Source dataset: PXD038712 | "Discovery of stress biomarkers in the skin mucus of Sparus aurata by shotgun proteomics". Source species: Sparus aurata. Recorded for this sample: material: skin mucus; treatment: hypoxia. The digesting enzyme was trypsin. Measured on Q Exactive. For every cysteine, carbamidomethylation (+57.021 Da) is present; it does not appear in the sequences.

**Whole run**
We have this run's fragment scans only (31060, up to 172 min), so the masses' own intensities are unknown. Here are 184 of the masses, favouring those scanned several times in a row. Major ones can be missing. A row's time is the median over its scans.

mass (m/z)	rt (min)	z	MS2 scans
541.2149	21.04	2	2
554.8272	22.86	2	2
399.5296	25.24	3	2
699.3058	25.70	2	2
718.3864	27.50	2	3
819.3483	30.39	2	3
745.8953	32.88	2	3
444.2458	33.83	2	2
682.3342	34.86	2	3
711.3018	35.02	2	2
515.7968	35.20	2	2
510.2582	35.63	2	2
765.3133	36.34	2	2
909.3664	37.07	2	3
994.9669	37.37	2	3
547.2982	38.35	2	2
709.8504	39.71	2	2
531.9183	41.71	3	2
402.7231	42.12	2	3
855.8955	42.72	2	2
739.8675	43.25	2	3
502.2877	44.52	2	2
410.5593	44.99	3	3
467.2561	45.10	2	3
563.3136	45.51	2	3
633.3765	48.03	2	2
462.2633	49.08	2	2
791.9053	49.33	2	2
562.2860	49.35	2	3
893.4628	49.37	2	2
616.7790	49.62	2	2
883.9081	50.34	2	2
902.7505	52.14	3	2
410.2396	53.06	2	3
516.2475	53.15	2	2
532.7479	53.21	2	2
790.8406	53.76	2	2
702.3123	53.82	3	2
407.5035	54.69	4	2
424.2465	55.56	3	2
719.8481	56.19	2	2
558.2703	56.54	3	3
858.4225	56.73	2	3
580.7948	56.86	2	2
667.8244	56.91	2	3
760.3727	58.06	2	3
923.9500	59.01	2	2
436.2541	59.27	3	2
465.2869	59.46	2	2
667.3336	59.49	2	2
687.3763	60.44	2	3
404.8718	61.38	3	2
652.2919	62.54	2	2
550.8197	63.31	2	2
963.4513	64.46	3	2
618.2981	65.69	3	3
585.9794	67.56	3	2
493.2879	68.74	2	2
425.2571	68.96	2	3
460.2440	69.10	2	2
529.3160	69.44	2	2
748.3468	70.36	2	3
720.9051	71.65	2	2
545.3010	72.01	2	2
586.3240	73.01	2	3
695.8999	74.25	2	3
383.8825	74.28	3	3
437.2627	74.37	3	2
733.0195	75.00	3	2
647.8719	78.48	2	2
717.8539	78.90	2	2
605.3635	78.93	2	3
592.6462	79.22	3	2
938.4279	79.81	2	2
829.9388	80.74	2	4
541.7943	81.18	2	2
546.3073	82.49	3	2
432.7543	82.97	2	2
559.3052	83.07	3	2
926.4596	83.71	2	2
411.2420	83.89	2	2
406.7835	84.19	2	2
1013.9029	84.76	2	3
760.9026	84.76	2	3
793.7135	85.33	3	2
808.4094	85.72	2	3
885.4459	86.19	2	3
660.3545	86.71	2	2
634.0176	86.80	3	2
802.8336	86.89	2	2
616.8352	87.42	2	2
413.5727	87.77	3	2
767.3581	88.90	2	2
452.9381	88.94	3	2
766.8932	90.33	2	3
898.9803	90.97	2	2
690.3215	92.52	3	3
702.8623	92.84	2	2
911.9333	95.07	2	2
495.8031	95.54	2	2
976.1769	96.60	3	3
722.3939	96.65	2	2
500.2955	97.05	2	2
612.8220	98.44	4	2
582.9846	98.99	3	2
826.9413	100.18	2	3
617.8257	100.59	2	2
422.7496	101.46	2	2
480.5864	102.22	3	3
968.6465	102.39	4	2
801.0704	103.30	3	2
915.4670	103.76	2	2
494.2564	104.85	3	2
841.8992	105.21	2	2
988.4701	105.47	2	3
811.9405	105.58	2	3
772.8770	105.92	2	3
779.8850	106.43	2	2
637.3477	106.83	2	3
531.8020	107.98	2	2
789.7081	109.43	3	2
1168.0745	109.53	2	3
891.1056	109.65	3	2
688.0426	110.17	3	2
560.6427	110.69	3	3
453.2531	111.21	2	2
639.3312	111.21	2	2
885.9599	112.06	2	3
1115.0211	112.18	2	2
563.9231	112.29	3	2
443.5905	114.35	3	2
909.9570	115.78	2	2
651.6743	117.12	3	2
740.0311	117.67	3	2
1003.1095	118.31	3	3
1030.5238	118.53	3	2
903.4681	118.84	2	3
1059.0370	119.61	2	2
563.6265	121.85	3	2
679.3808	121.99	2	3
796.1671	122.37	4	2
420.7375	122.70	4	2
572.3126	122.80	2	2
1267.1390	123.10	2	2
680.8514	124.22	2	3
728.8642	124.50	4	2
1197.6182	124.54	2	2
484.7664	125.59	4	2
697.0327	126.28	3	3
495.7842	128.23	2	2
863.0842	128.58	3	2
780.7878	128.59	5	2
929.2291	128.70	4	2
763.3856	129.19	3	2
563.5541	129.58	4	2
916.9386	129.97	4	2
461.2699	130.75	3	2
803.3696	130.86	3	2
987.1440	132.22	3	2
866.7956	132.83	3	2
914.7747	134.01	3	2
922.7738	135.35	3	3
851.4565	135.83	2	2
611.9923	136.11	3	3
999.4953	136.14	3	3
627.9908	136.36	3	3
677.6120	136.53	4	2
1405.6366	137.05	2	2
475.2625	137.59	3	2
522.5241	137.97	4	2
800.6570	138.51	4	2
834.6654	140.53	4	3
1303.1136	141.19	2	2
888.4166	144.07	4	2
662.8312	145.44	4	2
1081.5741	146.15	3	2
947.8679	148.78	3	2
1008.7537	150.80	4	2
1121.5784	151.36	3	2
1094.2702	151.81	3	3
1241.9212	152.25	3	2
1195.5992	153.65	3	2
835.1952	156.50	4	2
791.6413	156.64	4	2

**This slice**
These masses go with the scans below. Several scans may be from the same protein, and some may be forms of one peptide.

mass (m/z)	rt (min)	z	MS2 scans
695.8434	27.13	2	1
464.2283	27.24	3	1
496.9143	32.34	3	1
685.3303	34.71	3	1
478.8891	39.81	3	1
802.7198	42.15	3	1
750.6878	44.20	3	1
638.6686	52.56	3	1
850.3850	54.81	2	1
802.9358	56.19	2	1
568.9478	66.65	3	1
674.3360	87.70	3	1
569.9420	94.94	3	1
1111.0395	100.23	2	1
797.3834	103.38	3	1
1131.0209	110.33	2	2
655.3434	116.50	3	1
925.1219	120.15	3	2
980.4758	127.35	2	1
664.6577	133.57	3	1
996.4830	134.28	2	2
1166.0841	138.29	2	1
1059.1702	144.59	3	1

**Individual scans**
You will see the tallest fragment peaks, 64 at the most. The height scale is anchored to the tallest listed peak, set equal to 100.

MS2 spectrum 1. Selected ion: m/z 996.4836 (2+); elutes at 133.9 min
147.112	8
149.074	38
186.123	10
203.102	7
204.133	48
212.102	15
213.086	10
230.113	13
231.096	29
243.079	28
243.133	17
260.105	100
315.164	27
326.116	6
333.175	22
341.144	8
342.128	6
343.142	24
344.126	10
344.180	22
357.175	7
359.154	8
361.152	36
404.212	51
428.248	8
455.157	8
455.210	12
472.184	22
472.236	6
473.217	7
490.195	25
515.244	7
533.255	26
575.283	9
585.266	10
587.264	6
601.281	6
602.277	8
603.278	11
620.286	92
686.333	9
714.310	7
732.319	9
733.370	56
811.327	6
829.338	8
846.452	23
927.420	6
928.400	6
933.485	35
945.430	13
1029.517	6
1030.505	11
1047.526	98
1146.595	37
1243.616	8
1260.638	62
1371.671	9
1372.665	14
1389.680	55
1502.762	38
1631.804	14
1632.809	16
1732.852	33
Interpreted peaks:
260.11: b2
1047.53: y10
620.29: y6
1260.64: y12
733.37: y7
1389.68: y13
404.21: y4
204.13: y2
1502.76: y14
1146.60: y11
361.15: b3
933.49: y9
1732.85: y16
231.10: TE internal
243.08: b2-NH3
315.16: y3-H2O
533.26: y5
490.20: b4
343.14: b3-H2O
846.45: y8
344.18: TEL internal
472.18: b4-H2O
333.18: y3
243.13: EL internal
1632.81: y15 13C
212.10: QT-H2O internal
1631.80: y15
1372.67: b12
945.43: b8
230.11: QT internal
603.28: b5
1030.51: y10-NH3
585.27: b5-H2O
186.12: y2-H2O
213.09: TE-H2O internal
344.13: b3-NH3
732.32: b6
1371.67: y13-H2O
575.28: a5
686.33: y13-H2O^2+
341.14: QTE-H2O internal
829.34: b7-NH3
1243.62: y12-NH3
602.28: y6-H2O
428.25: NSLL internal
147.11: y1
359.15: QTE internal
714.31: b6-H2O
357.18: LEN internal
515.24: y5-H2O
203.10: TE-CO internal
927.42: b8-H2O
1029.52: y10-H2O
472.24: QTEL internal
928.40: b8-NH3
Leading candidate: MQTELENVNSLLSEAEGK
Match probability: 99%
Alternative assignments: none found

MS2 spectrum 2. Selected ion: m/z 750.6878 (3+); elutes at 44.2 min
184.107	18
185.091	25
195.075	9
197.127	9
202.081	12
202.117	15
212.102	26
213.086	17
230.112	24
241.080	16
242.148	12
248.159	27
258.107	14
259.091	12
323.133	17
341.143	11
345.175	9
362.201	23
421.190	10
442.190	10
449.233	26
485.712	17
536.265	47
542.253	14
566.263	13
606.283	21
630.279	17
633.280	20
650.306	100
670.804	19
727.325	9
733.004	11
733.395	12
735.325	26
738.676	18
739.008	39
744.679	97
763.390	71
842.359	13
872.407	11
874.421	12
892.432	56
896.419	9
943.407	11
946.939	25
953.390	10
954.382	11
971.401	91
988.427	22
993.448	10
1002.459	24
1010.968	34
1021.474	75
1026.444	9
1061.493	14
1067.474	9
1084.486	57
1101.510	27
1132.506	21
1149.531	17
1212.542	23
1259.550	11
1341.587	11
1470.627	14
Interpreted peaks:
650.31: y6
744.68: precursor-H2O^3+
971.40: b8-NH3
1021.47: y9
763.39: y7
1084.49: b9-NH3
892.43: y8
536.27: y5
1010.97: y17^2+
248.16: y2
1101.51: b9
735.33: b12-H2O^2+
212.10: b2-H2O
449.23: y4
946.94: y16^2+
230.11: b2
1002.46: y17-NH3^2+
1212.54: b10-NH3
362.20: y3
988.43: b8
606.28: b10-H2O^2+
1132.51: y10-NH3
633.28: y6-NH3
670.80: b11-H2O^2+
485.71: b8-H2O^2+
213.09: b2-NH3
1149.53: y10
241.08: EE-H2O internal
202.12: a2
542.25: b9-H2O^2+
1470.63: b12-NH3
1061.49: y18^2+
258.11: QE internal
842.36: b7-NH3
566.26: y10-H2O^2+
242.15: LQ internal
259.09: EE internal
874.42: y8-H2O
202.08: NS internal
1341.59: b11-NH3
341.14: b3-NH3
442.19: b4-NH3
421.19: b7-H2O^2+
896.42: y15^2+
345.18: y3-NH3
Leading candidate: QTQTERDELQEEINSSNTK
Match probability: 99%
Alternative assignments: none found

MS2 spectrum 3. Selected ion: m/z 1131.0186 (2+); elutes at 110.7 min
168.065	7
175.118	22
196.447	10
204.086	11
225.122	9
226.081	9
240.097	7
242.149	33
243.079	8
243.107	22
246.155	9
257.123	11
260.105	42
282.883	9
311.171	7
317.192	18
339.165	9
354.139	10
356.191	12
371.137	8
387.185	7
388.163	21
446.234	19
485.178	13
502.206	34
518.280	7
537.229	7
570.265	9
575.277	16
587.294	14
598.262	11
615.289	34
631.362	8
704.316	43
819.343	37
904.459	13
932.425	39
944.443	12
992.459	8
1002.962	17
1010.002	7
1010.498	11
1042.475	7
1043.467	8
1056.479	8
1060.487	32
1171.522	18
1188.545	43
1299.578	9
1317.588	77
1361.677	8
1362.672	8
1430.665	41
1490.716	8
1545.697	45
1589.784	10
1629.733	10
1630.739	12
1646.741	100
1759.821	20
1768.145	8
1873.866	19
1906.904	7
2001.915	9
Interpreted peaks:
1646.74: y14
1317.59: y11
1545.70: y13
1188.55: y10
704.32: y6
260.11: b2
1430.67: y12
932.43: y8
819.34: y7
502.21: b4
615.29: b5
1060.49: y9
243.11: QN internal
175.12: y1
388.16: b3
1759.82: y15
1873.87: y16
446.23: y4
1171.52: y10-NH3
317.19: y3
575.28: y5
587.29: a5
485.18: b4-NH3
356.19: QNI internal
944.44: b8
257.12: QQ internal
598.26: b5-NH3
246.16: y2
1299.58: y11-H2O
2001.92: y17
371.14: b3-NH3
243.08: b2-NH3
1043.47: y9-NH3
992.46: y17-H2O^2+
1042.48: y9-H2O
Leading candidate: MQQNITDLEQQLDEEEAAR
Match probability: 99%
Alternative assignments: none found
Probably co-isolated: LQIGCVVEDDKVGTDILEEK [z=2] - b2 242.15, y4 518.28, y5 631.36, y8 904.46, y12 1361.68, y13 1490.72, y14 1589.78

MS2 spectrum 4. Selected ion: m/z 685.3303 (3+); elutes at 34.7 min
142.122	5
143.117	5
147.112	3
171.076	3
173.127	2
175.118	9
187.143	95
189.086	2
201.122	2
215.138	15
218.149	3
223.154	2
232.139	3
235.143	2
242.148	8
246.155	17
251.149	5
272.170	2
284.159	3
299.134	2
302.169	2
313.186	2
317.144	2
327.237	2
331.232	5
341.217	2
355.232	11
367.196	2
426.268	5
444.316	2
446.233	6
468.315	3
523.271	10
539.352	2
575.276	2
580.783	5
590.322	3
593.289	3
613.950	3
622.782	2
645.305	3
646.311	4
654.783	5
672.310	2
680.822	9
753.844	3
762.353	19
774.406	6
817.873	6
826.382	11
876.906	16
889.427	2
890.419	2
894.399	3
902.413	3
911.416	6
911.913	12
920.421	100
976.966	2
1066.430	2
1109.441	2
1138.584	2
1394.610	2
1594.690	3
Interpreted peaks:
920.42: y16^2+
187.14: a2
762.35: y13^2+
246.16: y2
876.91: y15^2+
215.14: b2
911.91: y16-NH3^2+
826.38: y14^2+
523.27: y9^2+
175.12: y1
680.82: y12^2+
911.42: y16-H2O^2+
446.23: y4
774.41: y7
817.87: y14-NH3^2+
580.78: y10^2+
646.31: y6
171.08: ST-H2O internal
284.16: b3-H2O
645.31: y11^2+
613.95: y16^3+
753.84: y13-NH3^2+
201.12: IS internal
173.13: IS-CO internal
299.13: STQ-H2O internal
302.17: b3
189.09: ST internal
976.97: y17^2+
575.28: y5
317.14: STQ internal
672.31: y12-NH3^2+
889.43: y8
Leading candidate: TISTQYAEDRDKAEAEAR
Match probability: 99%
Alternative assignments: none found

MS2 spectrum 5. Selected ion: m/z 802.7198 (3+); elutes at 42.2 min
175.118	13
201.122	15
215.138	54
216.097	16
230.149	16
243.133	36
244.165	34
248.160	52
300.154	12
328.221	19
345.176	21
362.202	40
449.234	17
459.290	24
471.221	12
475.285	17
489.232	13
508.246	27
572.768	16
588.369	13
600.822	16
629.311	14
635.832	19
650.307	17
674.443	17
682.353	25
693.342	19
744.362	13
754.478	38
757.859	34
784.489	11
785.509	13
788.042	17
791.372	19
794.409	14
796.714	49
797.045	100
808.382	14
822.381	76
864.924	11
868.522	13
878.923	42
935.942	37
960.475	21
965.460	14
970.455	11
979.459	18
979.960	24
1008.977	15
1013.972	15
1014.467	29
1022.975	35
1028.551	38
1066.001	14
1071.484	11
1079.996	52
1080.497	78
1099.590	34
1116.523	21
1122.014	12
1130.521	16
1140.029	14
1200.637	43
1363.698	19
Compared with scan 2, the neutral mass is about 156.10 Da heavier. Shared peaks include scan 2's y2, y3, y4 and y6.
Interpreted peaks:
797.05: precursor-NH3^3+
1080.50: b18^2+ 13C
822.38: b13^2+
215.14: EL-CO internal
1080.00: b18^2+
248.16: y2
796.71: precursor-H2O^3+
878.92: b14^2+
362.20: y3
935.94: b15^2+
243.13: EL internal
1022.98: b17^2+
757.86: b12^2+
1014.47: b17-NH3^2+
508.25: b8^2+
979.96: b16^2+ 13C
345.18: y3-NH3
1116.52: y19-H2O^2+
693.34: b11^2+
979.46: b16^2+
650.31: y6
449.23: y4
572.77: b9^2+
216.10: NT internal
1130.52: b19^2+
230.15: y2-H2O
1013.97: b17-H2O^2+
629.31: b10^2+
744.36: b6
1122.01: b19-NH3^2+
1071.48: b18-NH3^2+
970.46: b16-H2O^2+
Leading candidate: RQTQTERDELQEEINSSNTK
Match probability: 99%
Alternative assignments: none found

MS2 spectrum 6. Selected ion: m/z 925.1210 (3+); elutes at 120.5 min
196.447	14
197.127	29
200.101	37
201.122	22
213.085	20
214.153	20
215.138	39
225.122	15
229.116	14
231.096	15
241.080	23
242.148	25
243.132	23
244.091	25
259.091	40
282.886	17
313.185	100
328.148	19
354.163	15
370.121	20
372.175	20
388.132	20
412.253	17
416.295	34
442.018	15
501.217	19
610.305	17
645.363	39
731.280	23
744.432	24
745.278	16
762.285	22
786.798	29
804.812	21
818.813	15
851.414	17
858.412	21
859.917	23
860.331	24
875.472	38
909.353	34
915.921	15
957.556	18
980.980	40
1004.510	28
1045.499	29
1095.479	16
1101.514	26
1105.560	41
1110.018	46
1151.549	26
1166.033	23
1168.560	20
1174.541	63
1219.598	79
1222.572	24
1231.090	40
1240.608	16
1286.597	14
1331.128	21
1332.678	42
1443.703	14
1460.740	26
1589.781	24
Interpreted peaks:
313.19: b3
1219.60: y10
1174.54: y19^2+
1110.02: y18^2+
1332.68: y11
1105.56: y9
259.09: EE internal
1231.09: y20^2+
980.98: y16^2+
215.14: LE-CO internal
645.36: y5
875.47: y7
200.10: AQ internal
416.30: y3
1045.50: y17^2+
1004.51: y8
1460.74: y12
1101.51: y18-NH3^2+
242.15: QL internal
744.43: y6
1222.57: y20-NH3^2+
1589.78: y13
1166.03: y19-NH3^2+
241.08: EE-H2O internal
243.13: LE internal
859.92: y14^2+
370.12: EEE-H2O internal
388.13: EEE internal
372.18: LEE internal
214.15: QL-CO internal
213.09: TE-H2O internal
501.22: LEEE internal
610.31: y10^2+
231.10: TE internal
354.16: LEE-H2O internal
225.12: LE-H2O internal
915.92: y15-NH3^2+
1443.70: y12-NH3
1286.60: y21-NH3^2+
Leading candidate: IAQLEEELEEEQINTEMVNDRLK
Match probability: 98%
Alternative assignments: none found

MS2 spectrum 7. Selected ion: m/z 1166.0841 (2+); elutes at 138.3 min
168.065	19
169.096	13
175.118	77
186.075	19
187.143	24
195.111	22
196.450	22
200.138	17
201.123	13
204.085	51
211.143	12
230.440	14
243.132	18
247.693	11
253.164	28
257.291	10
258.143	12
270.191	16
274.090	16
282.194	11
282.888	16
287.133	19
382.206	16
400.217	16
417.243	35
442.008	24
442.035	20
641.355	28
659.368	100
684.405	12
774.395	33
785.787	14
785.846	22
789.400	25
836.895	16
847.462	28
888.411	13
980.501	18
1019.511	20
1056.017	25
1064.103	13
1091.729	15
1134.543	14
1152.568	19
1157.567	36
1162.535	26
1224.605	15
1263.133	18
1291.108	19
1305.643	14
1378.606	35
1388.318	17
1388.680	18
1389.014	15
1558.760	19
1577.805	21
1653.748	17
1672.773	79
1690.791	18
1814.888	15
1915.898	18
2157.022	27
Interpreted peaks:
659.37: y5
1672.77: b14
175.12: y1
1157.57: precursor-NH3^2+
417.24: y3
1378.61: y11
774.40: y6
253.16: b2-NH3
641.36: b5
2157.02: b18
1162.54: y9
287.13: y2-NH3
243.13: EL internal
1690.79: y14
1915.90: y16-NH3
400.22: y3-NH3
836.90: b14^2+
382.21: b3-NH3
270.19: b2
201.12: IS internal
Leading candidate: IRELEAQISEMQEDLELER
Match probability: 90%
Alternative assignments: none found

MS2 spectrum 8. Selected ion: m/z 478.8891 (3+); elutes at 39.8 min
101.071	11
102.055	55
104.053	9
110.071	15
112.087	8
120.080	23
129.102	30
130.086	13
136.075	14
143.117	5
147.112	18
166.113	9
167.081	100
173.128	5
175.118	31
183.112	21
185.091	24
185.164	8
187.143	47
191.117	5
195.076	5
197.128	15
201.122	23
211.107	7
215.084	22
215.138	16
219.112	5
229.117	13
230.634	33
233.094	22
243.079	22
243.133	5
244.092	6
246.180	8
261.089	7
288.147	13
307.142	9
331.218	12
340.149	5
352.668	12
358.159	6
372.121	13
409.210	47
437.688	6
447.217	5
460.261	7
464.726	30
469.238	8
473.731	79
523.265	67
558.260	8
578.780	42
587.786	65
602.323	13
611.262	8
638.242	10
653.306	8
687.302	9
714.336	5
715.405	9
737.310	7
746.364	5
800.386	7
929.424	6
Interpreted peaks:
473.73: y7^2+
523.27: y8^2+
587.79: y9^2+
102.06: a1
409.21: y6^2+
578.78: y9-H2O^2+
230.63: y3^2+
175.12: y1
464.73: y7-H2O^2+
201.12: EV-CO internal
233.09: a2
243.08: b2-H2O
215.14: EL-CO internal
229.12: EV internal
288.15: y4^2+
372.12: b3-H2O
331.22: y2
352.67: y5^2+
104.05: imm(M)
687.30: y5-NH3
166.11: y2^2+
558.26: y4-NH3
653.31: y10^2+
112.09: imm(R-NH3)
460.26: y3
261.09: b2
211.11: EV-H2O internal
800.39: y6-NH3
358.16: EVE internal
929.42: y7-NH3
243.13: EL internal
340.15: EVE-H2O internal
Leading candidate: EMEVELEDERR
Match probability: 99%
Alternative assignments: none found

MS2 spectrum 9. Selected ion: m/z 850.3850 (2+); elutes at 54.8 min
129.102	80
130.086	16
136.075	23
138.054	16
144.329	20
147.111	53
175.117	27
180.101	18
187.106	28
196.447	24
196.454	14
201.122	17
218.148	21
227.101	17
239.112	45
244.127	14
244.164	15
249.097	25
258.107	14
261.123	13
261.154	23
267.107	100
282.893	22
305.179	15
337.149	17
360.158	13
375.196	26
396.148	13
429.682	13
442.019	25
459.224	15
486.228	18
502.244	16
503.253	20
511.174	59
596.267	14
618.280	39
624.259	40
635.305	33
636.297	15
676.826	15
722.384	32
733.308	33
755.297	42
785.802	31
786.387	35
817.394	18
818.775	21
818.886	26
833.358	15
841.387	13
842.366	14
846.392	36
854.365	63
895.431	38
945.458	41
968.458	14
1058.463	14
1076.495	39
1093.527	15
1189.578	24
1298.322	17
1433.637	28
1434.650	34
Interpreted peaks:
267.11: b2
129.10: y1-H2O
854.37: b7
511.17: b4
147.11: y1
239.11: a2
755.30: b6
945.46: y8
624.26: b5
1076.50: y9
618.28: y5
846.39: y7
1434.65: y12 13C
733.31: y6
1433.64: y12
375.20: y3
249.10: b2-H2O
1189.58: y10
261.15: y2
503.25: y4
486.23: y4-NH3
130.09: y1-NH3
459.22: DIMV internal
596.27: a5
244.13: y2-NH3
396.15: b3
360.16: DIM internal
Leading candidate: HEEDIMVLDDQNNK
Match probability: 99%
Alternative assignments: none found

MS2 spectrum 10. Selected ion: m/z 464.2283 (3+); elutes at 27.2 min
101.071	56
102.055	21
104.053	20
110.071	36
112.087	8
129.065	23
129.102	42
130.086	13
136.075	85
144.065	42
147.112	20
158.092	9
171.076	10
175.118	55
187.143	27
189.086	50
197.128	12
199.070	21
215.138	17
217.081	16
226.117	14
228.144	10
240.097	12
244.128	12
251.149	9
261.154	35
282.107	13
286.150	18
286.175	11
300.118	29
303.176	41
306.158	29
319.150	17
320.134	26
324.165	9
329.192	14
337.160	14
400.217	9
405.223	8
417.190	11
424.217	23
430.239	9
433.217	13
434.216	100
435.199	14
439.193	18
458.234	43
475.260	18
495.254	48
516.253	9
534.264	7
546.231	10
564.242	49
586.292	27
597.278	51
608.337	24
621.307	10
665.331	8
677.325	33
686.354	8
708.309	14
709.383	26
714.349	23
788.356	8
Interpreted peaks:
101.07: imm(Q)
175.12: y1
564.24: y4
458.23: b4
677.33: y5
306.16: y2
586.29: b5
714.35: b6
102.06: imm(E)
104.05: imm(M)
329.19: b3
435.20: y3
417.19: y3-H2O
228.14: b2
546.23: y4-H2O
430.24: a4
158.09: y1-NH3
686.35: a6
788.36: y6-NH3
112.09: imm(R-NH3)
Leading candidate: RATEQQLEEMR
Match probability: 99%
Alternative assignments: none found
Probably co-isolated: DTTLAYNK [z=2] - y1 147.11, b2 217.08, y2 261.15, y3 424.22, y4 495.25, y5 608.34, y6 709.38

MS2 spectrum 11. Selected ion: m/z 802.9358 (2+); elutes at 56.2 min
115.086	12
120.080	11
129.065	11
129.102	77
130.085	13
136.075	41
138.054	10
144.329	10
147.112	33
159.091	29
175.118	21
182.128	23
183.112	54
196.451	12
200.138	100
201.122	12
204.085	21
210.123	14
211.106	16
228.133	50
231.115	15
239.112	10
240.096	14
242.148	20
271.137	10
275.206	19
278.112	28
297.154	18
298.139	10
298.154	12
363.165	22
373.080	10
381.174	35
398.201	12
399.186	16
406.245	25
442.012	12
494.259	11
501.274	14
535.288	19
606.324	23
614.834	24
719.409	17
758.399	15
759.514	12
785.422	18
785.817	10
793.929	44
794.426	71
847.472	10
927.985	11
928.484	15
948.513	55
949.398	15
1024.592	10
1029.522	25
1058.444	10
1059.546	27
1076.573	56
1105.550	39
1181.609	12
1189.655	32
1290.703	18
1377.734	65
Interpreted peaks:
200.14: a2
129.10: y1-H2O
794.43: precursor-NH3^2+
1377.73: y12
1076.57: y9
948.51: y8
228.13: b2
793.93: precursor-H2O^2+
147.11: y1
1189.66: y10
1059.55: y9-NH3
406.25: y3
606.32: y5
242.15: LQ internal
535.29: y4
275.21: y2
297.15: b3-H2O
1290.70: y11
719.41: y6
399.19: b4-NH3
211.11: b2-NH3
758.40: b7
210.12: b2-H2O
130.09: y1-NH3
398.20: b4-H2O
1181.61: b11-H2O
298.14: b3-NH3
847.47: y7
Leading candidate: QVSTLQTQLAEMKK
Match probability: 99%
Alternative assignments: none found

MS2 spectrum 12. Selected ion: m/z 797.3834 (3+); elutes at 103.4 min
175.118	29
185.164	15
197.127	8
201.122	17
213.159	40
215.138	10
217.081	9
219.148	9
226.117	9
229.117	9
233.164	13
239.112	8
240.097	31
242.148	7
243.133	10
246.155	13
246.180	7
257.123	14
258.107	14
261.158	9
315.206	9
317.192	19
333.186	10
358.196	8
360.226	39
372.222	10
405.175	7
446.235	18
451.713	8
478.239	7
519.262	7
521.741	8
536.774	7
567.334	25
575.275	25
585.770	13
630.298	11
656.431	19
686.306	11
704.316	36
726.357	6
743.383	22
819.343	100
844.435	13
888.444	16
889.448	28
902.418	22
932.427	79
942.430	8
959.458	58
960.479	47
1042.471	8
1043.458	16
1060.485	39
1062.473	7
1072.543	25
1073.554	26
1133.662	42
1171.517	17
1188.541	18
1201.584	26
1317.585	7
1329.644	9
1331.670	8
Interpreted peaks:
819.34: y7
932.43: y8
959.46: b8
1060.49: y9
704.32: y6
240.10: EQ-H2O internal
175.12: y1
1201.58: b10
1073.55: b9 13C
575.28: y5
1072.54: b9
743.38: b6
317.19: y3
446.24: y4
1188.54: y10
1171.52: y10-NH3
201.12: DL-CO internal
1043.46: y9-NH3
258.11: EQ internal
257.12: QQ internal
585.77: y10-H2O^2+
844.44: b7
246.16: y2
630.30: b5
686.31: y6-H2O
215.14: IT internal
243.13: LE internal
229.12: DL internal
217.08: TD internal
1329.64: b11
197.13: IT-H2O internal
1042.47: y9-H2O
942.43: b8-NH3
521.74: y9-H2O^2+
1317.59: y11
536.77: b9^2+
242.15: QL internal
726.36: b6-NH3
Leading candidate: KMQQNITDLEQQLDEEEAAR selected as M+1
Match probability: 99%
Alternative assignments: none found

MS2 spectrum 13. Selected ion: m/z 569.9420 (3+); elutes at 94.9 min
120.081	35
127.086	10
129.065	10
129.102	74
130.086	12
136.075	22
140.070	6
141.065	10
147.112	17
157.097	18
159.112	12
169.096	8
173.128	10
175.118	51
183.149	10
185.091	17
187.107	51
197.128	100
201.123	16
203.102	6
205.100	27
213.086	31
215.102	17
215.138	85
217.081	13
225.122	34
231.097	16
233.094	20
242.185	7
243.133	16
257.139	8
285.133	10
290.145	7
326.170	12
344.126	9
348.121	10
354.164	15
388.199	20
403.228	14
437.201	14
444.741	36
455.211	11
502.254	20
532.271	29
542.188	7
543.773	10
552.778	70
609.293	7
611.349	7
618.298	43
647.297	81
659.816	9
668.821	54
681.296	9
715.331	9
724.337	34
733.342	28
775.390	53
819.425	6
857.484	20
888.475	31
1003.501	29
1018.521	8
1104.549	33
Interpreted peaks:
215.14: a2
647.30: y5
552.78: y9^2+
668.82: y11^2+
775.39: y6
175.12: y1
618.30: y10^2+
444.74: y7^2+
225.12: b2-H2O
724.34: y12-H2O^2+
1104.55: y9
213.09: ET-H2O internal
888.48: y7
532.27: y4
1003.50: y8
733.34: y12^2+
205.10: TM-CO internal
388.20: y6^2+
233.09: TM internal
502.25: y8^2+
243.13: b2
231.10: ET internal
354.16: b3-H2O
403.23: y3
217.08: TD internal
455.21: b4-H2O
348.12: MTD internal
543.77: y9-H2O^2+
659.82: y11-H2O^2+
609.29: y10-H2O^2+
290.15: y2
242.19: LK internal
203.10: ET-CO internal
Leading candidate: ELETMTDLKDELDR
Match probability: 99%
Alternative assignments: none found

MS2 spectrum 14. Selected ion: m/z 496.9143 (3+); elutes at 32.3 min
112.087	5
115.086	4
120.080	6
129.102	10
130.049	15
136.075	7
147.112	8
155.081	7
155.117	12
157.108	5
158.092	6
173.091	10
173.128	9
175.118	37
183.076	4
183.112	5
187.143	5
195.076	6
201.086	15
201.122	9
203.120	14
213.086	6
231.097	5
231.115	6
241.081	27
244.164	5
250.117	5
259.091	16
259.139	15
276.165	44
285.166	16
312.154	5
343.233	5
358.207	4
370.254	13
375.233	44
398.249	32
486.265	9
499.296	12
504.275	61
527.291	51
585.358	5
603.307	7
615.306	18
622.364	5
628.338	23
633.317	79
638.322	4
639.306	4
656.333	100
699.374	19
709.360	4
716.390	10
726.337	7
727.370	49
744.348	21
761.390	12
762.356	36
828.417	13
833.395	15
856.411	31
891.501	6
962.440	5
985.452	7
Interpreted peaks:
656.33: b5
633.32: y5
504.28: y4
527.29: b4
727.37: b6
375.23: y3
276.17: y2
175.12: y1
762.36: y6
398.25: b3
856.41: b7
241.08: EE-H2O internal
628.34: a5
744.35: y6-H2O
699.37: a6
615.31: y5-H2O
285.17: b2
259.09: EE internal
201.09: EA internal
259.14: y2-NH3
833.40: y7
370.25: a3
828.42: a7
499.30: a4
173.09: EA-CO internal
486.27: y4-H2O
173.13: VT-CO internal
201.12: VT internal
985.45: b8
158.09: y1-NH3
183.11: VT-H2O internal
157.11: y1-H2O
962.44: y8
112.09: imm(R-NH3)
231.10: EE-CO internal
639.31: b5-NH3
358.21: y3-NH3
183.08: EA-H2O internal
709.36: b6-H2O
638.32: b5-H2O
Leading candidate: RQLEEAEEEVTR
Match probability: 99%
Alternative assignments: none found

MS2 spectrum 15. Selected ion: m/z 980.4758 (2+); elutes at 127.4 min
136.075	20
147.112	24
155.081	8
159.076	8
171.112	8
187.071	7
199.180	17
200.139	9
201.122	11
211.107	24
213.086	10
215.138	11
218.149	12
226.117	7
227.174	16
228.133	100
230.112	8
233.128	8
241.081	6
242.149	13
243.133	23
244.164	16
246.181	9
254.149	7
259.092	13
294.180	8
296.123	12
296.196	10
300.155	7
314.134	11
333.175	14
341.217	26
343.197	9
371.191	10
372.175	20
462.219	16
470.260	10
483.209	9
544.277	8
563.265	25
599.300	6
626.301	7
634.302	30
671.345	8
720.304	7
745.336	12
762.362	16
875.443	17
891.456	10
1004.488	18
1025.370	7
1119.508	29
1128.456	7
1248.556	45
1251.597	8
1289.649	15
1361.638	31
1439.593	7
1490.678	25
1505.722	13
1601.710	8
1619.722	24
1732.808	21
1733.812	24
Interpreted peaks:
228.13: b2
1248.56: y11
1361.64: y12
634.30: y6
1119.51: y10
341.22: b3
1490.68: y13
563.27: y5
1733.81: y15 13C
211.11: b2-NH3
1619.72: y14
147.11: y1
243.13: LE internal
1732.81: y15
372.18: LEE internal
1004.49: y9
875.44: y8
462.22: y4
762.36: y7
333.18: y3
259.09: EE internal
242.15: QL internal
218.15: y2
745.34: y7-NH3
215.14: LE-CO internal
201.12: y2-NH3
371.19: QLE internal
470.26: b4
200.14: a2
159.08: DA-CO internal
1601.71: y14-H2O
187.07: DA internal
599.30: b5
241.08: EE-H2O internal
Leading candidate: VQLEELEDELQATEDAK
Match probability: 99%
Alternative assignments: none found

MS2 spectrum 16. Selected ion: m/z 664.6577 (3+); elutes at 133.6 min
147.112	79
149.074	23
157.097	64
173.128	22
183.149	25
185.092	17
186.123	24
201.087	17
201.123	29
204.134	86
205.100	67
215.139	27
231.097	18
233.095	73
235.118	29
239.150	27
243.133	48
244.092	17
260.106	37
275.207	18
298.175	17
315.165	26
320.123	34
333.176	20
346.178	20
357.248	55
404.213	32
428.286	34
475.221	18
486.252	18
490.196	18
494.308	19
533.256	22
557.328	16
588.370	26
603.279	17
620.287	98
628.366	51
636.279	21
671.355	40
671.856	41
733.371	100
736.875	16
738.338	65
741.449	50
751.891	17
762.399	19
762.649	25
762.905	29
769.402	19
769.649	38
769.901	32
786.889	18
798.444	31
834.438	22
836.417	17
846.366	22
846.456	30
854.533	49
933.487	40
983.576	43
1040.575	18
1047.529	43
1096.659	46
Same neutral mass as scan 1, at another charge and at about the same time. Shared peaks include scan 1's y3, y4, y5, y6, y7, y8, y9 and y10.
Interpreted peaks:
733.37: y7
620.29: y6
204.13: y2
147.11: y1
1047.53: y10
933.49: y9
260.11: b2
404.21: y4
846.46: y8
315.17: y3-H2O
186.12: y2-H2O
533.26: y5
846.37: b7
333.18: y3
490.20: b4
751.89: y14^2+
603.28: b5
Leading candidate: MQTELENVNSLLSEAEGK
Match probability: 99%
Alternative assignments: none found

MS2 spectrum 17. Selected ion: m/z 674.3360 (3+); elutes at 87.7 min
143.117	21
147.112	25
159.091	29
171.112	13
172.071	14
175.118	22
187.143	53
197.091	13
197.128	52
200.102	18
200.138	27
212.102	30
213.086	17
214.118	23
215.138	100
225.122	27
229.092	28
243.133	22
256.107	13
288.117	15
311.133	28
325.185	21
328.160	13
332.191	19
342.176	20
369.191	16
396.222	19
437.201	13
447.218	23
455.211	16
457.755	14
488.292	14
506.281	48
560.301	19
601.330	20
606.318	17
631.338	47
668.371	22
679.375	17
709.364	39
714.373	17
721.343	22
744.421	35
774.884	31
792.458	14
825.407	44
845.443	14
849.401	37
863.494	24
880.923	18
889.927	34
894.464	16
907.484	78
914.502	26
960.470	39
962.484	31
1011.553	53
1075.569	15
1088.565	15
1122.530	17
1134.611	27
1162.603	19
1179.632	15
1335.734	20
Compared with scan 13, the neutral mass is about 313.18 Da heavier. The peaks in common include that scan's b2. Moved by the same mass, divided by the ion's charge: that scan's y1 to 488.29 (y4 here), y4 to 845.44 (y7 here), y5 to 960.47 (y8 here), y6 to 1088.57 (y9 here), y7^2+ to 601.33 (y10^2+ here).
Interpreted peaks:
215.14: a2
825.41: y14^2+
709.36: y12^2+
960.47: y8
889.93: y15^2+
774.88: y13^2+
225.12: b2-H2O
147.11: y1
243.13: b2
601.33: y10^2+
332.19: y3
880.92: b15^2+
455.21: b4-H2O
1088.57: y9
845.44: y7
488.29: y4
Leading candidate: ELETMTDLKDELDRANK
Match probability: 99%
Alternative assignments: none found
Probably co-isolated: VNGGIYLAIDNAK [z=2] - b2 214.12, b4 328.16, y4 447.22, y5 560.30, y6 631.34, y7 744.42, y8 907.48, y11 1134.61

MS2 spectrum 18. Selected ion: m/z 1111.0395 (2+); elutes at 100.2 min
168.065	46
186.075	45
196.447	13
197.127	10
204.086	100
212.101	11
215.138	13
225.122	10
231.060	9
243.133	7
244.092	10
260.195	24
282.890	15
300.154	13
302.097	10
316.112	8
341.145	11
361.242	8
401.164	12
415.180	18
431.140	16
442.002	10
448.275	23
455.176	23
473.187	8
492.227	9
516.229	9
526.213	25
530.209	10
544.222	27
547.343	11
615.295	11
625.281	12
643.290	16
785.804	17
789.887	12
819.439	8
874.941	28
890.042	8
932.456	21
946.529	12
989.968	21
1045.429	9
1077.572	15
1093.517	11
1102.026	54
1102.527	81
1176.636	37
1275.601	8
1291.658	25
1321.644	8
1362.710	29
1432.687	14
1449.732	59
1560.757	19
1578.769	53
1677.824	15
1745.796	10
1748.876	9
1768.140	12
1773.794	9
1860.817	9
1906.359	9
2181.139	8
Interpreted peaks:
1102.53: precursor-NH3^2+
1449.73: y13
1102.03: precursor-H2O^2+
1578.77: y14
1176.64: y10
1362.71: y12
874.94: y16^2+
544.22: b5
526.21: b5-H2O
1291.66: y11
260.20: y2
455.18: b4-H2O
448.28: y4
932.46: y17^2+
989.97: y18^2+
1560.76: y14-H2O
415.18: LDDA internal
643.29: b6
1677.82: y15
1077.57: y9
300.15: AVE internal
215.14: a2
946.53: y8
625.28: b6-H2O
789.89: y14^2+
401.16: DDAV internal
615.30: a6
547.34: y5
302.10: DDA internal
225.12: b2-H2O
1745.80: a16
1748.88: y16
1045.43: b10
231.06: DD internal
1860.82: b17
516.23: a5
1773.79: b16
473.19: b4
361.24: y3
243.13: b2
Leading candidate: ELDDAVESADVMNREVSTLK
Match probability: 99%
Alternative assignments: none found

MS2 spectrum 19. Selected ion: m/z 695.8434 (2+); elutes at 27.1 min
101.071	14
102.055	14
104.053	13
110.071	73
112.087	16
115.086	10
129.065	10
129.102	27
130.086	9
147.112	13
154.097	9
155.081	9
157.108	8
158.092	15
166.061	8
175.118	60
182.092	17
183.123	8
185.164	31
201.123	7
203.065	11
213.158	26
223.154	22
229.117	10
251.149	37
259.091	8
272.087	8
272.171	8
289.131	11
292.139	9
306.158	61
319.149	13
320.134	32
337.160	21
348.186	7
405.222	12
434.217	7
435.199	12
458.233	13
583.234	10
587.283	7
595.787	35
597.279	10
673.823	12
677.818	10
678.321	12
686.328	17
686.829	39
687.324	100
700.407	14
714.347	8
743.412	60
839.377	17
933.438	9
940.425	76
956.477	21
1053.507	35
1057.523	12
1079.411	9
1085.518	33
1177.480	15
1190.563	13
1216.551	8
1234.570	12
Same neutral mass as scan 10, in a different charge state and at about the same time. Shared peaks include scan 10's b4, b6, y1, y2 and y3.
Interpreted peaks:
687.32: precursor-NH3^2+
306.16: y2
175.12: y1
686.83: precursor-H2O^2+
1085.52: b9
956.48: b8
112.09: imm(R-NH3)
158.09: y1-NH3
102.06: imm(E)
101.07: imm(Q)
458.23: b4
104.05: imm(M)
1057.52: a9
1234.57: y10
435.20: y3
289.13: y2-NH3
933.44: y7
1216.55: b10
157.11: y1-H2O
714.35: b6
Leading candidate: RATEQQLEEMR
Match probability: 90%
Alternative assignments: none found

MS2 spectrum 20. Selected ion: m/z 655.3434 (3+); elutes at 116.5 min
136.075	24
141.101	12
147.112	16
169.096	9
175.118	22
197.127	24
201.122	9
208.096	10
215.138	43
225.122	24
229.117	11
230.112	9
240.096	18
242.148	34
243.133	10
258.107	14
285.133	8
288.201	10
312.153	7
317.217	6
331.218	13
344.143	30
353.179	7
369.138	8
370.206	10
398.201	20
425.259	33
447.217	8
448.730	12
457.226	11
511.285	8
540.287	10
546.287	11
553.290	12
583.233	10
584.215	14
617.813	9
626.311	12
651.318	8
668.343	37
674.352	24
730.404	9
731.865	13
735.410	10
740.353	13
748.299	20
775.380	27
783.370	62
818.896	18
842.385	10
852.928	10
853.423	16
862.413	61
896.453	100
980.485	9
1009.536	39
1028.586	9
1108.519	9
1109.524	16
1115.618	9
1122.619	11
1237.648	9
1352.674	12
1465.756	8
Interpreted peaks:
896.45: y7
783.37: y6
215.14: EL-CO internal
1009.54: y8
668.34: y5
242.15: b2
425.26: y3
344.14: LDD internal
225.12: b2-NH3
175.12: y1
240.10: QE-H2O internal
853.42: y14-NH3^2+
258.11: QE internal
1352.67: y11
448.73: y7^2+
229.12: LD internal
1122.62: y9
457.23: LDDL internal
852.93: y14-H2O^2+
540.29: y4
370.21: b3
288.20: y2
243.13: EL internal
842.39: b7
1237.65: y10
230.11: QE-CO internal
201.12: LD-CO internal
651.32: y5-NH3
1465.76: y12
353.18: b3-NH3
Leading candidate: LQQELDDLILDQDHLR
Match probability: 99%
Alternative assignments: none found

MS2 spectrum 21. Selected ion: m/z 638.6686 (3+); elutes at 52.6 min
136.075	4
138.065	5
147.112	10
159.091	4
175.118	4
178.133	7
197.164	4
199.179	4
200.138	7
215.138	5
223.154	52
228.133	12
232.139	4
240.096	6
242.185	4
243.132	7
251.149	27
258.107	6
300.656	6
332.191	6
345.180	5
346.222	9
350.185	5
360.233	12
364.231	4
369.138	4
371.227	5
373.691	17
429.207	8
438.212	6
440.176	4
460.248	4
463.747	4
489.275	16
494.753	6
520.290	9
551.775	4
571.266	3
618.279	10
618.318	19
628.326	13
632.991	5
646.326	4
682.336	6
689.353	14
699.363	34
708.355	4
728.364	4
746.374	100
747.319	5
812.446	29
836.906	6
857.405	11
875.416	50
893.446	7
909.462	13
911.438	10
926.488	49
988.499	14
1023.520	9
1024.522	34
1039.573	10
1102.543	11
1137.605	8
Interpreted peaks:
746.37: y7
875.42: y8
926.49: b8
699.36: b6
812.45: b7
618.32: y5
373.69: y7^2+
489.28: y4
689.35: y6
988.50: y9
909.46: b8-NH3
628.33: b5
360.23: y3
228.13: LN internal
857.41: y8-H2O
1102.54: y10
1039.57: b9
147.11: y1
520.29: b9^2+
429.21: y8-H2O^2+
200.14: LN-CO internal
893.45: y16^2+
243.13: LE internal
682.34: b6-NH3
438.21: y8^2+
836.91: y15^2+
240.10: EQ-H2O internal
494.75: y9^2+
258.11: EQ internal
300.66: y5-H2O^2+
215.14: LE-CO internal
632.99: precursor-NH3^3+
345.18: y6^2+
350.19: b6^2+
371.23: b3
551.78: y10^2+
463.75: b8^2+
242.19: b2
728.36: y7-H2O
708.36: y13^2+
Leading candidate: KLEQEALNLEGAEEGRK
Match probability: 99%
Alternative assignments: none found

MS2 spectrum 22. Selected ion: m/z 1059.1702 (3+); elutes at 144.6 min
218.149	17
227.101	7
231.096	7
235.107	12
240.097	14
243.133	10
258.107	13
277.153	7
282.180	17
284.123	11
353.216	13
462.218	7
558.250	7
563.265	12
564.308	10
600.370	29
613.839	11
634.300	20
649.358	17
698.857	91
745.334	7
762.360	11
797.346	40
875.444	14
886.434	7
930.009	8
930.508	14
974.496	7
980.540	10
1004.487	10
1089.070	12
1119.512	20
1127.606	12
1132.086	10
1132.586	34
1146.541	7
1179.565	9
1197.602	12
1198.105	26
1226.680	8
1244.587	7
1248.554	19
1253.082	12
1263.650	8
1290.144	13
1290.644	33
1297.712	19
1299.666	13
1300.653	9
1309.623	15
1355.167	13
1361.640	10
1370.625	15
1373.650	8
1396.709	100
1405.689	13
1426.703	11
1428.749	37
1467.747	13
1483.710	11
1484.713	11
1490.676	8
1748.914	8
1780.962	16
Relative to scan 15, the neutral mass is about 1215.55 Da heavier. Shared peaks include scan 15's y6, y7, y8, y9, y10, y11, y12 and y13.
Interpreted peaks:
634.30: y6
1119.51: y10
1248.55: y11
218.15: y2
1309.62: y22^2+
875.44: y8
1253.08: y21^2+
563.27: y5
762.36: y7
284.12: b3-H2O
1361.64: y12
1004.49: y9
1179.57: y20-H2O^2+
1373.65: y23^2+
1490.68: y13
558.25: b5
462.22: y4
745.33: y7-NH3
Leading candidate: ATEQQLEEMRVQLEELEDELQATEDAK
Match probability: 99%
Alternative assignments: none found
Probably co-isolated: KLIGDPNLEFVAMPALAPPEVQMDPTLAAK [z=3] - y6 600.37, y9 974.50, b9 980.54, b10 1127.61, b11 1226.68, b12 1297.71, y13 1396.71, b13 1428.75, y14 1467.75, y17 1748.91, b17 1780.96

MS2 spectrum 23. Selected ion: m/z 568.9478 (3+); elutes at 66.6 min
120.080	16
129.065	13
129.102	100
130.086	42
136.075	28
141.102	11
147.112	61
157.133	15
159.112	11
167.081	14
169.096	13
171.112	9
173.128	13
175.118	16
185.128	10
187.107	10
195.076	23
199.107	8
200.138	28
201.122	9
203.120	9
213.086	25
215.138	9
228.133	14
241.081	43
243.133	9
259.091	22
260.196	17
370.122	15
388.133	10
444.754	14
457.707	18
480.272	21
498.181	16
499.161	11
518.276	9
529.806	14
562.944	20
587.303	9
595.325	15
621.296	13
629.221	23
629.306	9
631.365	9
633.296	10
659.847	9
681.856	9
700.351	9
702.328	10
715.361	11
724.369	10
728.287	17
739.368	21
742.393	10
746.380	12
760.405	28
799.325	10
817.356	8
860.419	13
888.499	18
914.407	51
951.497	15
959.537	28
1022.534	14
Interpreted peaks:
129.10: y1-H2O
147.11: y1
241.08: b2-NH3
130.09: y1-NH3
959.54: y8
200.14: AK internal
760.41: y6
629.22: b5-H2O
259.09: EE internal
480.27: y8^2+
562.94: precursor-H2O^3+
888.50: y7
728.29: b6-H2O
260.20: y2
498.18: b4-H2O
595.33: y10^2+
370.12: b3-NH3
444.75: y7^2+
529.81: y9^2+
499.16: b4-NH3
715.36: y12-H2O^2+
724.37: y12^2+
799.33: b7-H2O
388.13: EEE internal
742.39: y6-H2O
631.37: y5
171.11: VA internal
215.14: EL-CO internal
659.85: y11^2+
243.13: EL internal
Leading candidate: QEEEMVAKEEELIK
Match probability: 99%
Alternative assignments: none found
Probably co-isolated: VSSSGYLVPDDFHQR [z=3] - y1 175.12, b2 187.11, y4 587.30, y5 702.33, y6 817.36, y7 914.41

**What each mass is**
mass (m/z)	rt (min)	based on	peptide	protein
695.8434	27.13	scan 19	RATEQQLEEMR	MYH9
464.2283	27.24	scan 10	RATEQQLEEMR	MYH9
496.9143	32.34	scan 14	RQLEEAEEEVTR	MYH9
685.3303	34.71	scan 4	TISTQYAEDRDKAEAEAR	MYH9
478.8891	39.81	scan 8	EMEVELEDERR	MYH9
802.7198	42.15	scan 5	RQTQTERDELQEEINSSNTK	MYH9
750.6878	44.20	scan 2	QTQTERDELQEEINSSNTK	MYH9
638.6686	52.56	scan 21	KLEQEALNLEGAEEGRK	MYH9
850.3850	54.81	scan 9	HEEDIMVLDDQNNK	MYH9
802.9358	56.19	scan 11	QVSTLQTQLAEMKK	MYH9
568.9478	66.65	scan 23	QEEEMVAKEEELIK	MYH9
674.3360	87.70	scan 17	ELETMTDLKDELDRANK	MYH9
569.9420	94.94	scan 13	ELETMTDLKDELDR	MYH9
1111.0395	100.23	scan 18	ELDDAVESADVMNREVSTLK	MYH9
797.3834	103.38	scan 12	KMQQNITDLEQQLDEEEAAR selected as M+1	MYH9
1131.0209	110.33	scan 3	MQQNITDLEQQLDEEEAAR	MYH9
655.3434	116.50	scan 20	LQQELDDLILDQDHLR	MYH9
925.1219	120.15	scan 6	IAQLEEELEEEQINTEMVNDRLK	MYH9
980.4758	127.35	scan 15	VQLEELEDELQATEDAK	MYH9
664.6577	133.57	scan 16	MQTELENVNSLLSEAEGK	MYH9
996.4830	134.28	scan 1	MQTELENVNSLLSEAEGK	MYH9
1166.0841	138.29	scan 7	IRELEAQISEMQEDLELER	MYH9
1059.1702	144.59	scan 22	ATEQQLEEMRVQLEELEDELQATEDAK	MYH9

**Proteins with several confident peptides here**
- Scans 1, 2, 3, 4, 5, 6, 7, 8, 9, 10, 11, 12, 13, 14, 15, 16, 17, 18, 19, 20, 21, 22 and 23: 21 peptides of Myosin-9 (MYH9, A0A671YFK1). These scans cover residues 847-860, 944-963, 980-993, 1110-1128, 1282-1299, 1362-1392, 1422-1437, 1459-1476, 1488-1504, 1532-1559, 1597-1607, 1701-1720, 1735-1757, 1881-1892 and 1903-1922 of its 1960 residues.